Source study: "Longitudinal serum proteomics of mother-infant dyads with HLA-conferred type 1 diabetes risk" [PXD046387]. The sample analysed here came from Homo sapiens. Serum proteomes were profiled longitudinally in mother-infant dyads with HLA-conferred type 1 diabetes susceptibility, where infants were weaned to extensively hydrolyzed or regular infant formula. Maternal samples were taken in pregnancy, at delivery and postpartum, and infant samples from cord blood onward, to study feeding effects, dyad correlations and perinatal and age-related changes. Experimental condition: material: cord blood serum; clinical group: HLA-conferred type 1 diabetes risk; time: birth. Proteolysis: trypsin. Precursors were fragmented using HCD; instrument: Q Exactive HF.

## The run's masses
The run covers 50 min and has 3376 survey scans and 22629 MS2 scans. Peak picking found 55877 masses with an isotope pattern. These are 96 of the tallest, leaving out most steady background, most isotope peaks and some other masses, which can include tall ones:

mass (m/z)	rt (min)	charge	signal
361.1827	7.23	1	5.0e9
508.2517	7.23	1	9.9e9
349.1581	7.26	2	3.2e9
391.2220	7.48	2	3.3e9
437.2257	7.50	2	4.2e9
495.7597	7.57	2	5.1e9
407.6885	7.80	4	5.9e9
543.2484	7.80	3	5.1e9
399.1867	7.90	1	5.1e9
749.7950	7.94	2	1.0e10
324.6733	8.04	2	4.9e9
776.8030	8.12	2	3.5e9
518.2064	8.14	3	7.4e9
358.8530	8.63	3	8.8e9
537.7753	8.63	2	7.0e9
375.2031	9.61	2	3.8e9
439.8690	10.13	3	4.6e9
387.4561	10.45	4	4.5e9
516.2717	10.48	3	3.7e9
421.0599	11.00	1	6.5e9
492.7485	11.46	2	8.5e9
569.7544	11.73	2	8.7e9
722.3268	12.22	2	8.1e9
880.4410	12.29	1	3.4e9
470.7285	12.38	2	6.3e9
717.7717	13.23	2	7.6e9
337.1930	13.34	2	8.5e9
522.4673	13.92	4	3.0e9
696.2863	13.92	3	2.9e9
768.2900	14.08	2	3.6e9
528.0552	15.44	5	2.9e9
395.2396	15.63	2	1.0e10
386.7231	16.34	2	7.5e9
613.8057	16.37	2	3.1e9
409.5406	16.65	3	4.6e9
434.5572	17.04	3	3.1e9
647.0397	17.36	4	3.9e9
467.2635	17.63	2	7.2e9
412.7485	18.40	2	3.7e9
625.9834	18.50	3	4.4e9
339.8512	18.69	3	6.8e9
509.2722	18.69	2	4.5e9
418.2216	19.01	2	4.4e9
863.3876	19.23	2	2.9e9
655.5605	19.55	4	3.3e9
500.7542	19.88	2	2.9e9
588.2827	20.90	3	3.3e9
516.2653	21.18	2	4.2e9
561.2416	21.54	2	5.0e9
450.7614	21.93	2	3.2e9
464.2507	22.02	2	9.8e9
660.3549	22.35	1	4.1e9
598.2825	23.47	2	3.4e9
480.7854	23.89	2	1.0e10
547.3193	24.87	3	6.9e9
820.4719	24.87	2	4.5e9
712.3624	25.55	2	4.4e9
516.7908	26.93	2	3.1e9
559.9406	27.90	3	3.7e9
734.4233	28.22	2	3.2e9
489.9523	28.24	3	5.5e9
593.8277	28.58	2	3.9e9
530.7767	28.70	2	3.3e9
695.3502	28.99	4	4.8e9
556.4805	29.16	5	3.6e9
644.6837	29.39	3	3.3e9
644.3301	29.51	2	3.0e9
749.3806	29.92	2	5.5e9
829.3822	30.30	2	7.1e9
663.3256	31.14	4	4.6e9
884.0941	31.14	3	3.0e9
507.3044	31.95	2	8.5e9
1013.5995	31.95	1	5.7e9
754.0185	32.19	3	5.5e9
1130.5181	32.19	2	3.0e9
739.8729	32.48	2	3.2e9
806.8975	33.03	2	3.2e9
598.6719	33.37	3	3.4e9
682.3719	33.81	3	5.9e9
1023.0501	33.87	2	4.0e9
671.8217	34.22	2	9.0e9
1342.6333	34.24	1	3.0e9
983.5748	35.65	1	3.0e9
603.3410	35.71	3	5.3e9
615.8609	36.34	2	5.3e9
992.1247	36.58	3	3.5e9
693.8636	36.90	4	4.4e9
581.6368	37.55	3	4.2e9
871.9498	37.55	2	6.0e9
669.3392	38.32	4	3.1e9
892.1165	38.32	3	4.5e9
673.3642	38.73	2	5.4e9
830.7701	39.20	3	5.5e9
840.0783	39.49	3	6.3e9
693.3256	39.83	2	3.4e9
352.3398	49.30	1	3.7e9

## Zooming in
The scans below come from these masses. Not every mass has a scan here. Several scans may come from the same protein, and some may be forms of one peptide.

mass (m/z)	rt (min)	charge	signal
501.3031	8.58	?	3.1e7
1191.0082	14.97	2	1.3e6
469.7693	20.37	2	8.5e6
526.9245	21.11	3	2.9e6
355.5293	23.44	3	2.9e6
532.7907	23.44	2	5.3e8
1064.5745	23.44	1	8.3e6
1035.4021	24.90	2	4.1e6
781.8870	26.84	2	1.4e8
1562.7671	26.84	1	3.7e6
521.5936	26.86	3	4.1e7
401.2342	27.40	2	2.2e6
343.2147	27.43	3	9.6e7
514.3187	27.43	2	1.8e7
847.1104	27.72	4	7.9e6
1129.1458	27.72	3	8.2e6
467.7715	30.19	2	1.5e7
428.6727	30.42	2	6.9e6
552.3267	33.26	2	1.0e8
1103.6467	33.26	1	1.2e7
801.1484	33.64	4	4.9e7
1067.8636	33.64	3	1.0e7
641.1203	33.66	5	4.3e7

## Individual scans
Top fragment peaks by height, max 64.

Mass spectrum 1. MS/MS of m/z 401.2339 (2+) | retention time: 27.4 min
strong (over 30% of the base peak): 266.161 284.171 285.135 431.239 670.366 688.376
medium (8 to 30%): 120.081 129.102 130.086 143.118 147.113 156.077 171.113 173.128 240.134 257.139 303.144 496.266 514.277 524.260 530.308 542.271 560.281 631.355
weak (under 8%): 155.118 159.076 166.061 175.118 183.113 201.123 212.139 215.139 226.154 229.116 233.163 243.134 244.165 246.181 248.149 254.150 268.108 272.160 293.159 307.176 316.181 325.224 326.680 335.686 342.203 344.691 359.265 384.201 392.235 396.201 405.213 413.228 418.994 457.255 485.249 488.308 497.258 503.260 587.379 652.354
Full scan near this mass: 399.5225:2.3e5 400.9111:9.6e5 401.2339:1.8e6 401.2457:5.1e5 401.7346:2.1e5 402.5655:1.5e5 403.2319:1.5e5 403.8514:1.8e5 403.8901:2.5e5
ID: IGTVFHK (confidence 99%)
Ions assigned:
147.11 → y(1)
284.17 → y(2)
431.24 → y(3)
530.31 → y(4)
631.36 → y(5)
316.18 → y(5) 2+
688.38 → y(6)
344.69 → y(6) 2+
171.11 → b(2)
272.16 → b(3)
129.10 → y(1)-H2O
130.09 → y(1)-NH3
266.16 → y(2)-H2O
413.23 → y(3)-H2O
307.18 → y(5)-H2O 2+
670.37 → y(6)-H2O
335.69 → y(6)-H2O 2+
254.15 → b(3)-H2O
143.12 → a(2)
244.17 → a(3)
159.08 → GT internal
173.13 → TV-CO internal
183.11 → TV-H2O internal
201.12 → TV internal
257.14 → FH-CO internal
285.14 → FH internal
384.20 → VFH internal
405.21 → GTVF internal
485.25 → TVFH internal
120.08 → immonium F

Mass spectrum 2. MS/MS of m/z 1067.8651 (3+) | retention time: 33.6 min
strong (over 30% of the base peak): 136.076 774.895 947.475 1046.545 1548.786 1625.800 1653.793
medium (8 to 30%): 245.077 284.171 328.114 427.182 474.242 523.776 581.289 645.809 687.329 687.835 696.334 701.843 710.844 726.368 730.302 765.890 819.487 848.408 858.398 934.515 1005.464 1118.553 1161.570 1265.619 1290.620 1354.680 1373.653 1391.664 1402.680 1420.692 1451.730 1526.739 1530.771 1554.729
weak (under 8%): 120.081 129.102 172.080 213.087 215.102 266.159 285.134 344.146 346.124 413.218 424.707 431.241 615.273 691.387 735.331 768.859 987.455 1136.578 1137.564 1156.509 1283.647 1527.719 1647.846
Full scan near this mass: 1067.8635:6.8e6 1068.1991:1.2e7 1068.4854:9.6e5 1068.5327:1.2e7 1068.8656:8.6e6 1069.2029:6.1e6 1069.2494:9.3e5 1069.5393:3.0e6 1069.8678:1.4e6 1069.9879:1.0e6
ID: RPC[Carbamidomethyl]FSSLVVDETYVPPAFSDDKFIFHK (confidence 99%)
Ions assigned:
284.17 → y(2)
431.24 → y(3)
691.39 → y(5)
819.49 → y(6)
934.52 → y(7)
1136.58 → y(9)
1283.65 → y(10)
1354.68 → y(11)
1451.73 → y(12)
726.37 → y(12) 2+
1548.79 → y(13)
774.90 → y(13) 2+
1647.85 → y(14)
735.33 → b(6)
848.41 → b(7)
424.71 → b(7) 2+
947.48 → b(8)
474.24 → b(8) 2+
1046.55 → b(9)
523.78 → b(9) 2+
1161.57 → b(10)
581.29 → b(10) 2+
1290.62 → b(11)
645.81 → b(11) 2+
1391.66 → b(12)
696.33 → b(12) 2+
1554.73 → b(13)
1653.79 → b(14)
129.10 → y(1)-H2O
266.16 → y(2)-H2O
1118.55 → y(9)-H2O
1530.77 → y(13)-H2O
765.89 → y(13)-H2O 2+
1373.65 → b(12)-H2O
687.33 → b(12)-H2O 2+
768.86 → b(13)-H2O 2+
1526.74 → a(13)
1625.80 → a(14)
215.10 → VD internal
245.08 → DE internal
285.13 → FH internal
328.11 → DET-H2O internal
344.15 → VDE internal
346.12 → DET internal
413.22 → PPAF internal
615.27 → PPAFSD internal
120.08 → immonium F
136.08 → immonium Y
687.84 → b(12)-H2O 2+ iso1

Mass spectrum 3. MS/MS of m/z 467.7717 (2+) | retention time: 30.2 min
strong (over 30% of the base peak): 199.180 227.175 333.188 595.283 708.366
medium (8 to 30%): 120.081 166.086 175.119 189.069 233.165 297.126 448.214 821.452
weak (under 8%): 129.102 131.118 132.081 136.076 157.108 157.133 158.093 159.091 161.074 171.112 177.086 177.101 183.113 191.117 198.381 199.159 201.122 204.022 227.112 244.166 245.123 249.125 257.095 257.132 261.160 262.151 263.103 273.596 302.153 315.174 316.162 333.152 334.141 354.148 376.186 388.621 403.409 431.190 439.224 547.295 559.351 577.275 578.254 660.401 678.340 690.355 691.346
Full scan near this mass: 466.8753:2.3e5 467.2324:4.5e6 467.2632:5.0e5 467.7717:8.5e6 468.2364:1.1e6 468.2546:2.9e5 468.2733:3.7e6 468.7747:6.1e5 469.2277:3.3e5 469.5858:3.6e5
ID: LLLS[Formyl]FWK (confidence 70%)
Ions assigned:
333.19 → y(2)
595.28 → y(4)
708.37 → y(5)
821.45 → y(6)
227.18 → b(2)
129.10 → y(1)-H2O
316.16 → y(2)-NH3
577.28 → y(4)-H2O
578.25 → y(4)-NH3
690.36 → y(5)-H2O
691.35 → y(5)-NH3
199.18 → a(2)
263.10 → S[Formyl]F internal
376.19 → LS[Formyl]F internal
120.08 → immonium F
159.09 → immonium W

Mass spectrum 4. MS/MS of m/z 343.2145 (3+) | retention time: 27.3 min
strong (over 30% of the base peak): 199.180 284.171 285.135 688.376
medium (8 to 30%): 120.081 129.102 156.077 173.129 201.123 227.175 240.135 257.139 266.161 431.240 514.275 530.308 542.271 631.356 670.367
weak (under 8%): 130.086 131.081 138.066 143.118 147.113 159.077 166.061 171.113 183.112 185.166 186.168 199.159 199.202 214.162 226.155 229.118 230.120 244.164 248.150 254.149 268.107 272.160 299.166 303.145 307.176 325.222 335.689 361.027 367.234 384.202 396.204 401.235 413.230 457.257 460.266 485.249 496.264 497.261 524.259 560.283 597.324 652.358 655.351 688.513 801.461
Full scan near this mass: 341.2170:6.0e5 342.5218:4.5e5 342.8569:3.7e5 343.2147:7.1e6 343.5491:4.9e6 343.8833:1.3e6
Compared with scan 1, the neutral mass is about 226.17 Da heavier. The two peak together, so the shorter may have broken off the longer in the ion source. Recurring here: that scan's y(1), y(2), y(3), y(4), y(5) and y(6).
ID: LLIGTVFHK (confidence 90%); ILIGTVFHK (confidence 10%)
The sequence fits with Ile and with Leu.
Ions assigned (best match):
147.11 → y(1)
284.17 → y(2)
431.24 → y(3)
530.31 → y(4)
631.36 → y(5)
688.38 → y(6)
801.46 → y(7)
401.24 → y(7) 2+
227.18 → b(2)
129.10 → y(1)-H2O
130.09 → y(1)-NH3
266.16 → y(2)-H2O
413.23 → y(3)-H2O
307.18 → y(5)-H2O 2+
670.37 → y(6)-H2O
335.69 → y(6)-H2O 2+
199.18 → a(2)
131.08 → GT-CO internal
143.12 → IG-CO internal
159.08 → GT internal
171.11 → IG internal
173.13 → TV-CO internal
183.11 → TV-H2O internal
201.12 → TV internal
254.15 → IGT-H2O internal
257.14 → FH-CO internal
272.16 → IGT internal
285.14 → FH internal
384.20 → VFH internal
485.25 → TVFH internal
120.08 → immonium F

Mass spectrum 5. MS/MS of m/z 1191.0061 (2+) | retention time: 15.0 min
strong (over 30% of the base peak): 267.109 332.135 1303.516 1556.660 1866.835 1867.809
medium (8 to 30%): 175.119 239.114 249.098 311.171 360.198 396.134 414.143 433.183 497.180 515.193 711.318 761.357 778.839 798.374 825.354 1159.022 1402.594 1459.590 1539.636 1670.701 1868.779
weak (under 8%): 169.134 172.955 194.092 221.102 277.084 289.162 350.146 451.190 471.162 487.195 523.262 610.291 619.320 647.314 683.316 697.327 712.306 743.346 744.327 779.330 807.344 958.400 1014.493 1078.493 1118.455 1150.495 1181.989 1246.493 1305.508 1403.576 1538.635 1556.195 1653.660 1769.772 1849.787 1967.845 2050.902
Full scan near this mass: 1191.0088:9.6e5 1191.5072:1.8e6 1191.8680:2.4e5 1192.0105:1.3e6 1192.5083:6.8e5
ID: HEM[Oxidation]TPVNPGVGQC[Carbamidomethyl]C[Carbamidomethyl]TSSYANR (confidence 99%)
Ions assigned:
175.12 → y(1)
289.16 → y(2)
360.20 → y(3)
523.26 → y(4)
610.29 → y(5)
697.33 → y(6)
798.37 → y(7)
958.40 → y(8)
1246.49 → y(10)
1303.52 → y(11)
1402.59 → y(12)
1459.59 → y(13)
1556.66 → y(14)
778.84 → y(14) 2+
1670.70 → y(15)
1769.77 → y(16)
1866.84 → y(17)
1967.85 → y(18)
267.11 → b(2)
414.14 → b(3)
515.19 → b(4)
711.32 → b(6)
825.35 → b(7)
1078.49 → b(10)
712.31 → b(13) 2+
1538.64 → y(14)-H2O
1539.64 → y(14)-NH3
1653.66 → y(15)-NH3
1849.79 → y(17)-NH3
2050.90 → y(19)-CH4SO
249.10 → b(2)-H2O
350.15 → b(3)-CH4SO
396.13 → b(3)-H2O
451.19 → b(4)-CH4SO
497.18 → b(4)-H2O
647.31 → b(6)-CH4SO
761.36 → b(7)-CH4SO
807.34 → b(7)-H2O
1014.49 → b(10)-CH4SO
239.11 → a(2)
487.20 → a(4)
683.32 → a(6)
1181.99 → prec-H2O 2+
277.08 → EM[Oxidation] internal
311.17 → PVN internal

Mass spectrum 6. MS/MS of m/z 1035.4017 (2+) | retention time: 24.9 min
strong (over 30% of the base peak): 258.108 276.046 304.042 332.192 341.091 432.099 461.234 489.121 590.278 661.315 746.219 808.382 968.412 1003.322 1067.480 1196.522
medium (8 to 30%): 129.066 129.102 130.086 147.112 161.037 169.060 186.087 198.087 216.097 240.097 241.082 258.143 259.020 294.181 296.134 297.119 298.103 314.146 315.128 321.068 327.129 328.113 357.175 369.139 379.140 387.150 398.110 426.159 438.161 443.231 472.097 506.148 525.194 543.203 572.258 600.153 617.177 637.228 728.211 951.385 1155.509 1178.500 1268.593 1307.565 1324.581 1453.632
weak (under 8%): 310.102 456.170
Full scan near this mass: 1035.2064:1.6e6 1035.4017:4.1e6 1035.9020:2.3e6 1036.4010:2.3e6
ID: C[Carbamidomethyl]C[Carbamidomethyl]Q[Ammonia-loss]GQEQEVC[Carbamidomethyl]FAEEGQK (confidence 70%); C[Carbamidomethyl]C[Carbamidomethyl]QGQ[Ammonia-loss]EQEVC[Carbamidomethyl]FAEEGQK (confidence 5%)
The peaks do not settle the modification site.
Ions assigned (best match):
147.11 → y(1)
332.19 → y(3)
461.23 → y(4)
590.28 → y(5)
661.32 → y(6)
808.38 → y(7)
968.41 → y(8)
1067.48 → y(9)
1196.52 → y(10)
1324.58 → y(11)
1453.63 → y(12)
321.07 → b(2)
432.10 → b(3)
489.12 → b(4)
617.18 → b(5)
746.22 → b(6)
1003.32 → b(8)
129.10 → y(1)-H2O
130.09 → y(1)-NH3
258.14 → y(2)-NH3
951.39 → y(8)-NH3
1307.57 → y(11)-NH3
472.10 → b(4)-NH3
600.15 → b(5)-NH3
728.21 → b(6)-H2O
169.06 → Q[Ammonia-loss]G internal
186.09 → GQ internal
240.10 → QE-H2O internal
258.11 → QE internal
297.12 → Q[Ammonia-loss]GQ internal
315.13 → GQE internal
357.18 → QEV internal
369.14 → EQE-H2O internal
379.14 → C[Carbamidomethyl]FA internal
387.15 → EQE internal
426.16 → Q[Ammonia-loss]GQE internal

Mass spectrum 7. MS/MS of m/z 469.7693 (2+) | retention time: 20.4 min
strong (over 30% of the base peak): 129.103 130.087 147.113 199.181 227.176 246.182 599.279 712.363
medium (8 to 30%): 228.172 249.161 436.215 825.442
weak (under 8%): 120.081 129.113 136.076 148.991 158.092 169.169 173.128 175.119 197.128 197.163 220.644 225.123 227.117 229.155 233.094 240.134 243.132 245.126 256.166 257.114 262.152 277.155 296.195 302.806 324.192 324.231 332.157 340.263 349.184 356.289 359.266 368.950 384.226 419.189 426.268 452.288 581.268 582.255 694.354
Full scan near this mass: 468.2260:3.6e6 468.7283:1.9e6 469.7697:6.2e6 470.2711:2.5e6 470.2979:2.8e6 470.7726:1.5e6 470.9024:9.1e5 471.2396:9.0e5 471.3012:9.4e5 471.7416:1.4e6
ID: LLLSFW[Dioxidation]K (confidence 85%)
Ions assigned:
147.11 → y(1)
599.28 → y(4)
712.36 → y(5)
825.44 → y(6)
227.18 → b(2)
340.26 → b(3)
129.10 → y(1)-H2O
130.09 → y(1)-NH3
581.27 → y(4)-H2O
582.26 → y(4)-NH3
694.35 → y(5)-H2O
199.18 → a(2)
120.08 → immonium F

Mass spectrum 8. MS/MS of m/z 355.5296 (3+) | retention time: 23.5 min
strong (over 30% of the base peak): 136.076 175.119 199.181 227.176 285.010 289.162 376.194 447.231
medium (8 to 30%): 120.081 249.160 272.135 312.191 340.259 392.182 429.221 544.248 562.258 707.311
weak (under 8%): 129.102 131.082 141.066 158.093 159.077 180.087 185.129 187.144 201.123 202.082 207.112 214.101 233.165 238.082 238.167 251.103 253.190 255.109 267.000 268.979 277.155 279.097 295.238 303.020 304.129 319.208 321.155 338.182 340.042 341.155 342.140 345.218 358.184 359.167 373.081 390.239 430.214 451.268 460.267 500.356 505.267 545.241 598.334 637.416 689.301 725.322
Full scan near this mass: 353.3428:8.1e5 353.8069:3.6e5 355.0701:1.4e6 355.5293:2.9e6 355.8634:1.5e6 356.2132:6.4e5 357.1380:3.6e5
ID: LLIYDASNR (confidence 99%)
Ions assigned:
175.12 → y(1)
289.16 → y(2)
376.19 → y(3)
447.23 → y(4)
562.26 → y(5)
725.32 → y(6)
227.18 → b(2)
340.26 → b(3)
158.09 → y(1)-NH3
272.14 → y(2)-NH3
358.18 → y(3)-H2O
359.17 → y(3)-NH3
180.09 → y(3)-NH3 2+
429.22 → y(4)-H2O
544.25 → y(5)-H2O
707.31 → y(6)-H2O
199.18 → a(2)
131.08 → AS-CO internal
141.07 → AS-H2O internal
159.08 → AS internal
202.08 → SN internal
249.16 → IY-CO internal
251.10 → YD-CO internal
277.16 → IY internal
279.10 → YD internal
390.24 → LIY internal
392.18 → IYD internal
505.27 → LIYD internal
136.08 → immonium Y

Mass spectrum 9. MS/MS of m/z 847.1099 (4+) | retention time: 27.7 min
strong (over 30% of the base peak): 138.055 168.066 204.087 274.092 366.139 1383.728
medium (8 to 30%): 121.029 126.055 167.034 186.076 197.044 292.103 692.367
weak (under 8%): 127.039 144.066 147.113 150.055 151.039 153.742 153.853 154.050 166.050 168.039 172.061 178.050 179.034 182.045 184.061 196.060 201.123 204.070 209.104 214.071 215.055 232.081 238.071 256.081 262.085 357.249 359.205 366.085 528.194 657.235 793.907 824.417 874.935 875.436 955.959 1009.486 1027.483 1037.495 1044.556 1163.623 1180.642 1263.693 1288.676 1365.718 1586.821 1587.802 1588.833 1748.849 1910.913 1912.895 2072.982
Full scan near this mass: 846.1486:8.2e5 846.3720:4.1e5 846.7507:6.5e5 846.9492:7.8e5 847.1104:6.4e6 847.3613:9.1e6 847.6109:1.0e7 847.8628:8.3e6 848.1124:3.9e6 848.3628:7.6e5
ID: HAN[Glycan:HexNAc4Hex5NeuAc2]WTLTPLK (confidence 90%)
Ions assigned:
147.11 → y(1)
357.25 → y(3)
209.10 → b(2)
824.42 → b(7)
138.06 → HexNAc fragment
144.07 → HexNAc fragment
168.07 → HexNAc-2H2O
186.08 → HexNAc-H2O
204.09 → HexNAc
274.09 → NeuAc-H2O
292.10 → NeuAc
366.14 → HexHexNAc
528.19 → Hex2HexNAc
657.24 → HexHexNAcNeuAc
692.37 → Y1 2+
793.91 → Y2 2+
874.94 → Y3 2+
955.96 → Y4 2+
1180.64 → Y0
1383.73 → Y1
1586.82 → Y2
1748.85 → Y3
1910.91 → Y4
2072.98 → Y5
875.44 → Y3 2+ iso1

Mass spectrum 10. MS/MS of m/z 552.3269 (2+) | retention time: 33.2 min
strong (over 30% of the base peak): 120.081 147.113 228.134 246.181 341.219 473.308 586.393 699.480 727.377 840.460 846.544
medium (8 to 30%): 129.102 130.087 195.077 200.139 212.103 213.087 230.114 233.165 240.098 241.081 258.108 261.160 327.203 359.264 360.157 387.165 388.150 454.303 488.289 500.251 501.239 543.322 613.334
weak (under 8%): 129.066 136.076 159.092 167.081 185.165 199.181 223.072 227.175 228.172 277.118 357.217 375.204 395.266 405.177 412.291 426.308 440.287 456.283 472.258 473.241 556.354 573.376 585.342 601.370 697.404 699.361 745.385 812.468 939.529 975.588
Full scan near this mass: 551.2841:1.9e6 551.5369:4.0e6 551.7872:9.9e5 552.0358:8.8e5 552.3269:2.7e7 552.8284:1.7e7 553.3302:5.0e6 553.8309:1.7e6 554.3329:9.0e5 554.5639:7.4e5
ID: QEFLINLVK (confidence 99%)
Ions assigned:
147.11 → y(1)
246.18 → y(2)
359.26 → y(3)
473.31 → y(4)
586.39 → y(5)
699.48 → y(6)
846.54 → y(7)
975.59 → y(8)
258.11 → b(2)
405.18 → b(3)
745.39 → b(6)
129.10 → y(1)-H2O
130.09 → y(1)-NH3
228.17 → y(2)-H2O
456.28 → y(4)-NH3
240.10 → b(2)-H2O
241.08 → b(2)-NH3
387.17 → b(3)-H2O
388.15 → b(3)-NH3
500.25 → b(4)-H2O
501.24 → b(4)-NH3
613.33 → b(5)-H2O
727.38 → b(6)-H2O
840.46 → b(7)-H2O
939.53 → b(8)-H2O
230.11 → a(2)
543.32 → prec-H2O 2+
199.18 → LI-CO internal
200.14 → IN-CO internal
227.18 → LI internal
228.13 → IN internal
233.17 → FL-CO internal
261.16 → FL internal
277.12 → EF internal
327.20 → NLV internal
341.22 → LIN internal
440.29 → INLV internal
454.30 → LINL internal
488.29 → FLIN internal
120.08 → immonium F

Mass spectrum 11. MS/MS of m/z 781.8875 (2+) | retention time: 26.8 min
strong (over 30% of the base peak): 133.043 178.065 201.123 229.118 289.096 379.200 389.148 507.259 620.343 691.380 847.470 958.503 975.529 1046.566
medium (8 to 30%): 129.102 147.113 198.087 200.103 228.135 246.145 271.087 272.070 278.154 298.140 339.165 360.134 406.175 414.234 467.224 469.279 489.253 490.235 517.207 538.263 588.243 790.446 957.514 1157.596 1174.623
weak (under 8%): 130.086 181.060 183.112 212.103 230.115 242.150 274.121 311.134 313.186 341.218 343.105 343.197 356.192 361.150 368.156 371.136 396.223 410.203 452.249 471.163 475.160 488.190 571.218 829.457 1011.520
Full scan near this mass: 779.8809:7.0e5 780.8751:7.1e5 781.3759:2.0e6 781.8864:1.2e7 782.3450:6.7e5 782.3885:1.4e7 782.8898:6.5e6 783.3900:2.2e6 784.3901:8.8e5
ID: DLC[Carbamidomethyl]QAQGVALQTMK (confidence 99%)
Ions assigned:
147.11 → y(1)
278.15 → y(2)
379.20 → y(3)
507.26 → y(4)
620.34 → y(5)
691.38 → y(6)
790.45 → y(7)
847.47 → y(8)
975.53 → y(9)
1046.57 → y(10)
1174.62 → y(11)
229.12 → b(2)
389.15 → b(3)
517.21 → b(4)
588.24 → b(5)
129.10 → y(1)-H2O
130.09 → y(1)-NH3
489.25 → y(4)-H2O
490.24 → y(4)-NH3
829.46 → y(8)-H2O
957.51 → y(9)-H2O
958.50 → y(9)-NH3
1157.60 → y(11)-NH3
371.14 → b(3)-H2O
571.22 → b(5)-NH3
201.12 → a(2)
361.15 → a(3)
200.10 → QA internal
212.10 → QT-H2O internal
228.14 → GVA internal
230.12 → QT internal
242.15 → LQ internal
274.12 → LC[Carbamidomethyl] internal
289.10 → C[Carbamidomethyl]Q internal
313.19 → ALQ internal
341.22 → GVAL internal
343.20 → LQT internal
356.19 → AQGV internal
360.13 → C[Carbamidomethyl]QA internal
414.23 → ALQT internal
488.19 → C[Carbamidomethyl]QAQ internal
133.04 → immonium C(cam)

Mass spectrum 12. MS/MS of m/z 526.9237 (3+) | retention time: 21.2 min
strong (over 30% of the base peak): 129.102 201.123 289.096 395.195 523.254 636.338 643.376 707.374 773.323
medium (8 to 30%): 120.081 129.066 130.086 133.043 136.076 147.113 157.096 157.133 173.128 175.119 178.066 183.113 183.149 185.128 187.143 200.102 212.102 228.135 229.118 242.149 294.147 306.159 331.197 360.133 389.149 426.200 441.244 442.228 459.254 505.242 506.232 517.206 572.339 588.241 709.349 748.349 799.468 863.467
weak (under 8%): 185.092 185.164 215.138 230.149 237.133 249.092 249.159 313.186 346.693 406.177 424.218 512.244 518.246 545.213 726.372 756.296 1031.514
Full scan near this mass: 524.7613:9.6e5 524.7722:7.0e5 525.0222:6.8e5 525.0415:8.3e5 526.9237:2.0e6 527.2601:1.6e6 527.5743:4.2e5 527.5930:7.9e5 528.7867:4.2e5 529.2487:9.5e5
Compared with scan 11, the neutral mass is about 15.99 Da heavier. The peaks in common include scan 11's b(2), b(3), b(4), b(5) and y(1). Shifted by that mass: scan 11's y(2) to 294.15, y(3) to 395.20, y(4) to 523.25, y(5) to 636.34, y(6) to 707.37.
ID: DLC[Carbamidomethyl]QAQGVALQTM[Oxidation]K (confidence 99%)
Ions assigned:
147.11 → y(1)
294.15 → y(2)
395.20 → y(3)
523.25 → y(4)
636.34 → y(5)
707.37 → y(6)
863.47 → y(8)
229.12 → b(2)
389.15 → b(3)
517.21 → b(4)
588.24 → b(5)
773.32 → b(7)
129.10 → y(1)-H2O
130.09 → y(1)-NH3
230.15 → y(2)-CH4SO
331.20 → y(3)-CH4SO
459.25 → y(4)-CH4SO
505.24 → y(4)-H2O
506.23 → y(4)-NH3
572.34 → y(5)-CH4SO
643.38 → y(6)-CH4SO
799.47 → y(8)-CH4SO
756.30 → b(7)-NH3
201.12 → a(2)
157.10 → GV internal
157.13 → AL-CO internal
185.13 → AL internal
200.10 → QA internal
228.14 → GVA internal
242.15 → LQ internal
249.09 → TM[Oxidation] internal
289.10 → C[Carbamidomethyl]Q internal
313.19 → ALQ internal
360.13 → C[Carbamidomethyl]QA internal
133.04 → immonium C(cam)

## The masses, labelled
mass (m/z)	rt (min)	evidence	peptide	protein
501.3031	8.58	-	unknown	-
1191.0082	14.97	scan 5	HEM[Oxidation]TPVNPGVGQC[Carbamidomethyl]C[Carbamidomethyl]TSSYANR	AFP
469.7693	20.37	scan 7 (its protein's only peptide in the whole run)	LLLSFW[Dioxidation]K	PLD5 (rests on one peptide)
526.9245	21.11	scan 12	DLC[Carbamidomethyl]QAQGVALQTM[Oxidation]K	AFP
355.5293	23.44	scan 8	LLIYDASNR	IGKV3-11 (or a close relative)
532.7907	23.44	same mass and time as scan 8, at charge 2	LLIYDASNR	IGKV3-11 (or a close relative)
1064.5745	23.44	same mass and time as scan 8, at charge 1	LLIYDASNR	IGKV3-11 (or a close relative)
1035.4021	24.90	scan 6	C[Carbamidomethyl]C[Carbamidomethyl]Q[Ammonia-loss]GQEQEVC[Carbamidomethyl]FAEEGQK (uncertain)	AFP, if the peptide is right
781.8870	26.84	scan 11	DLC[Carbamidomethyl]QAQGVALQTMK	AFP
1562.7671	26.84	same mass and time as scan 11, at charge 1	DLC[Carbamidomethyl]QAQGVALQTMK	AFP
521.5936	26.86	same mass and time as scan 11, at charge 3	DLC[Carbamidomethyl]QAQGVALQTMK	AFP
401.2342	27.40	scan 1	IGTVFHK	PON1 (or a close relative)
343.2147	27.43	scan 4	LLIGTVFHK	PON1 (or a close relative)
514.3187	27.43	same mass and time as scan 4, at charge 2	LLIGTVFHK	PON1 (or a close relative)
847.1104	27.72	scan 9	HAN[Glycan:HexNAc4Hex5NeuAc2]WTLTPLK	PON1
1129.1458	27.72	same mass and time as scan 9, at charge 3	HAN[Glycan:HexNAc4Hex5NeuAc2]WTLTPLK	PON1
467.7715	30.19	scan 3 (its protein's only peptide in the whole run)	LLLS[Formyl]FWK (uncertain)	PLD5, if the peptide is right (rests on one peptide)
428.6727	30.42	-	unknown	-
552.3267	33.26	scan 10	QEFLINLVK	AFP
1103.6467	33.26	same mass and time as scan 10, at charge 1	QEFLINLVK	AFP
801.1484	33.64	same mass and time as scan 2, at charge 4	RPC[Carbamidomethyl]FSSLVVDETYVPPAFSDDKFIFHK	AFP
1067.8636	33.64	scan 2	RPC[Carbamidomethyl]FSSLVVDETYVPPAFSDDKFIFHK	AFP
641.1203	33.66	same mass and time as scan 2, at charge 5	RPC[Carbamidomethyl]FSSLVVDETYVPPAFSDDKFIFHK	AFP

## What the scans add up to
- Scans 1, 4 and 9: 3 peptides of Serum paraoxonase/arylesterase 1 (PON1, P27169). These scans cover residues 251-260 and 341-349 of its 355 residues. 2 of the peptides could also come from a close relative.
- Scans 2, 5, 10, 11 and 12: 4 peptides of Alpha-fetoprotein (AFP, P02771). These scans cover residues 488-558 of its 609 residues. Scan 6 may belong here too.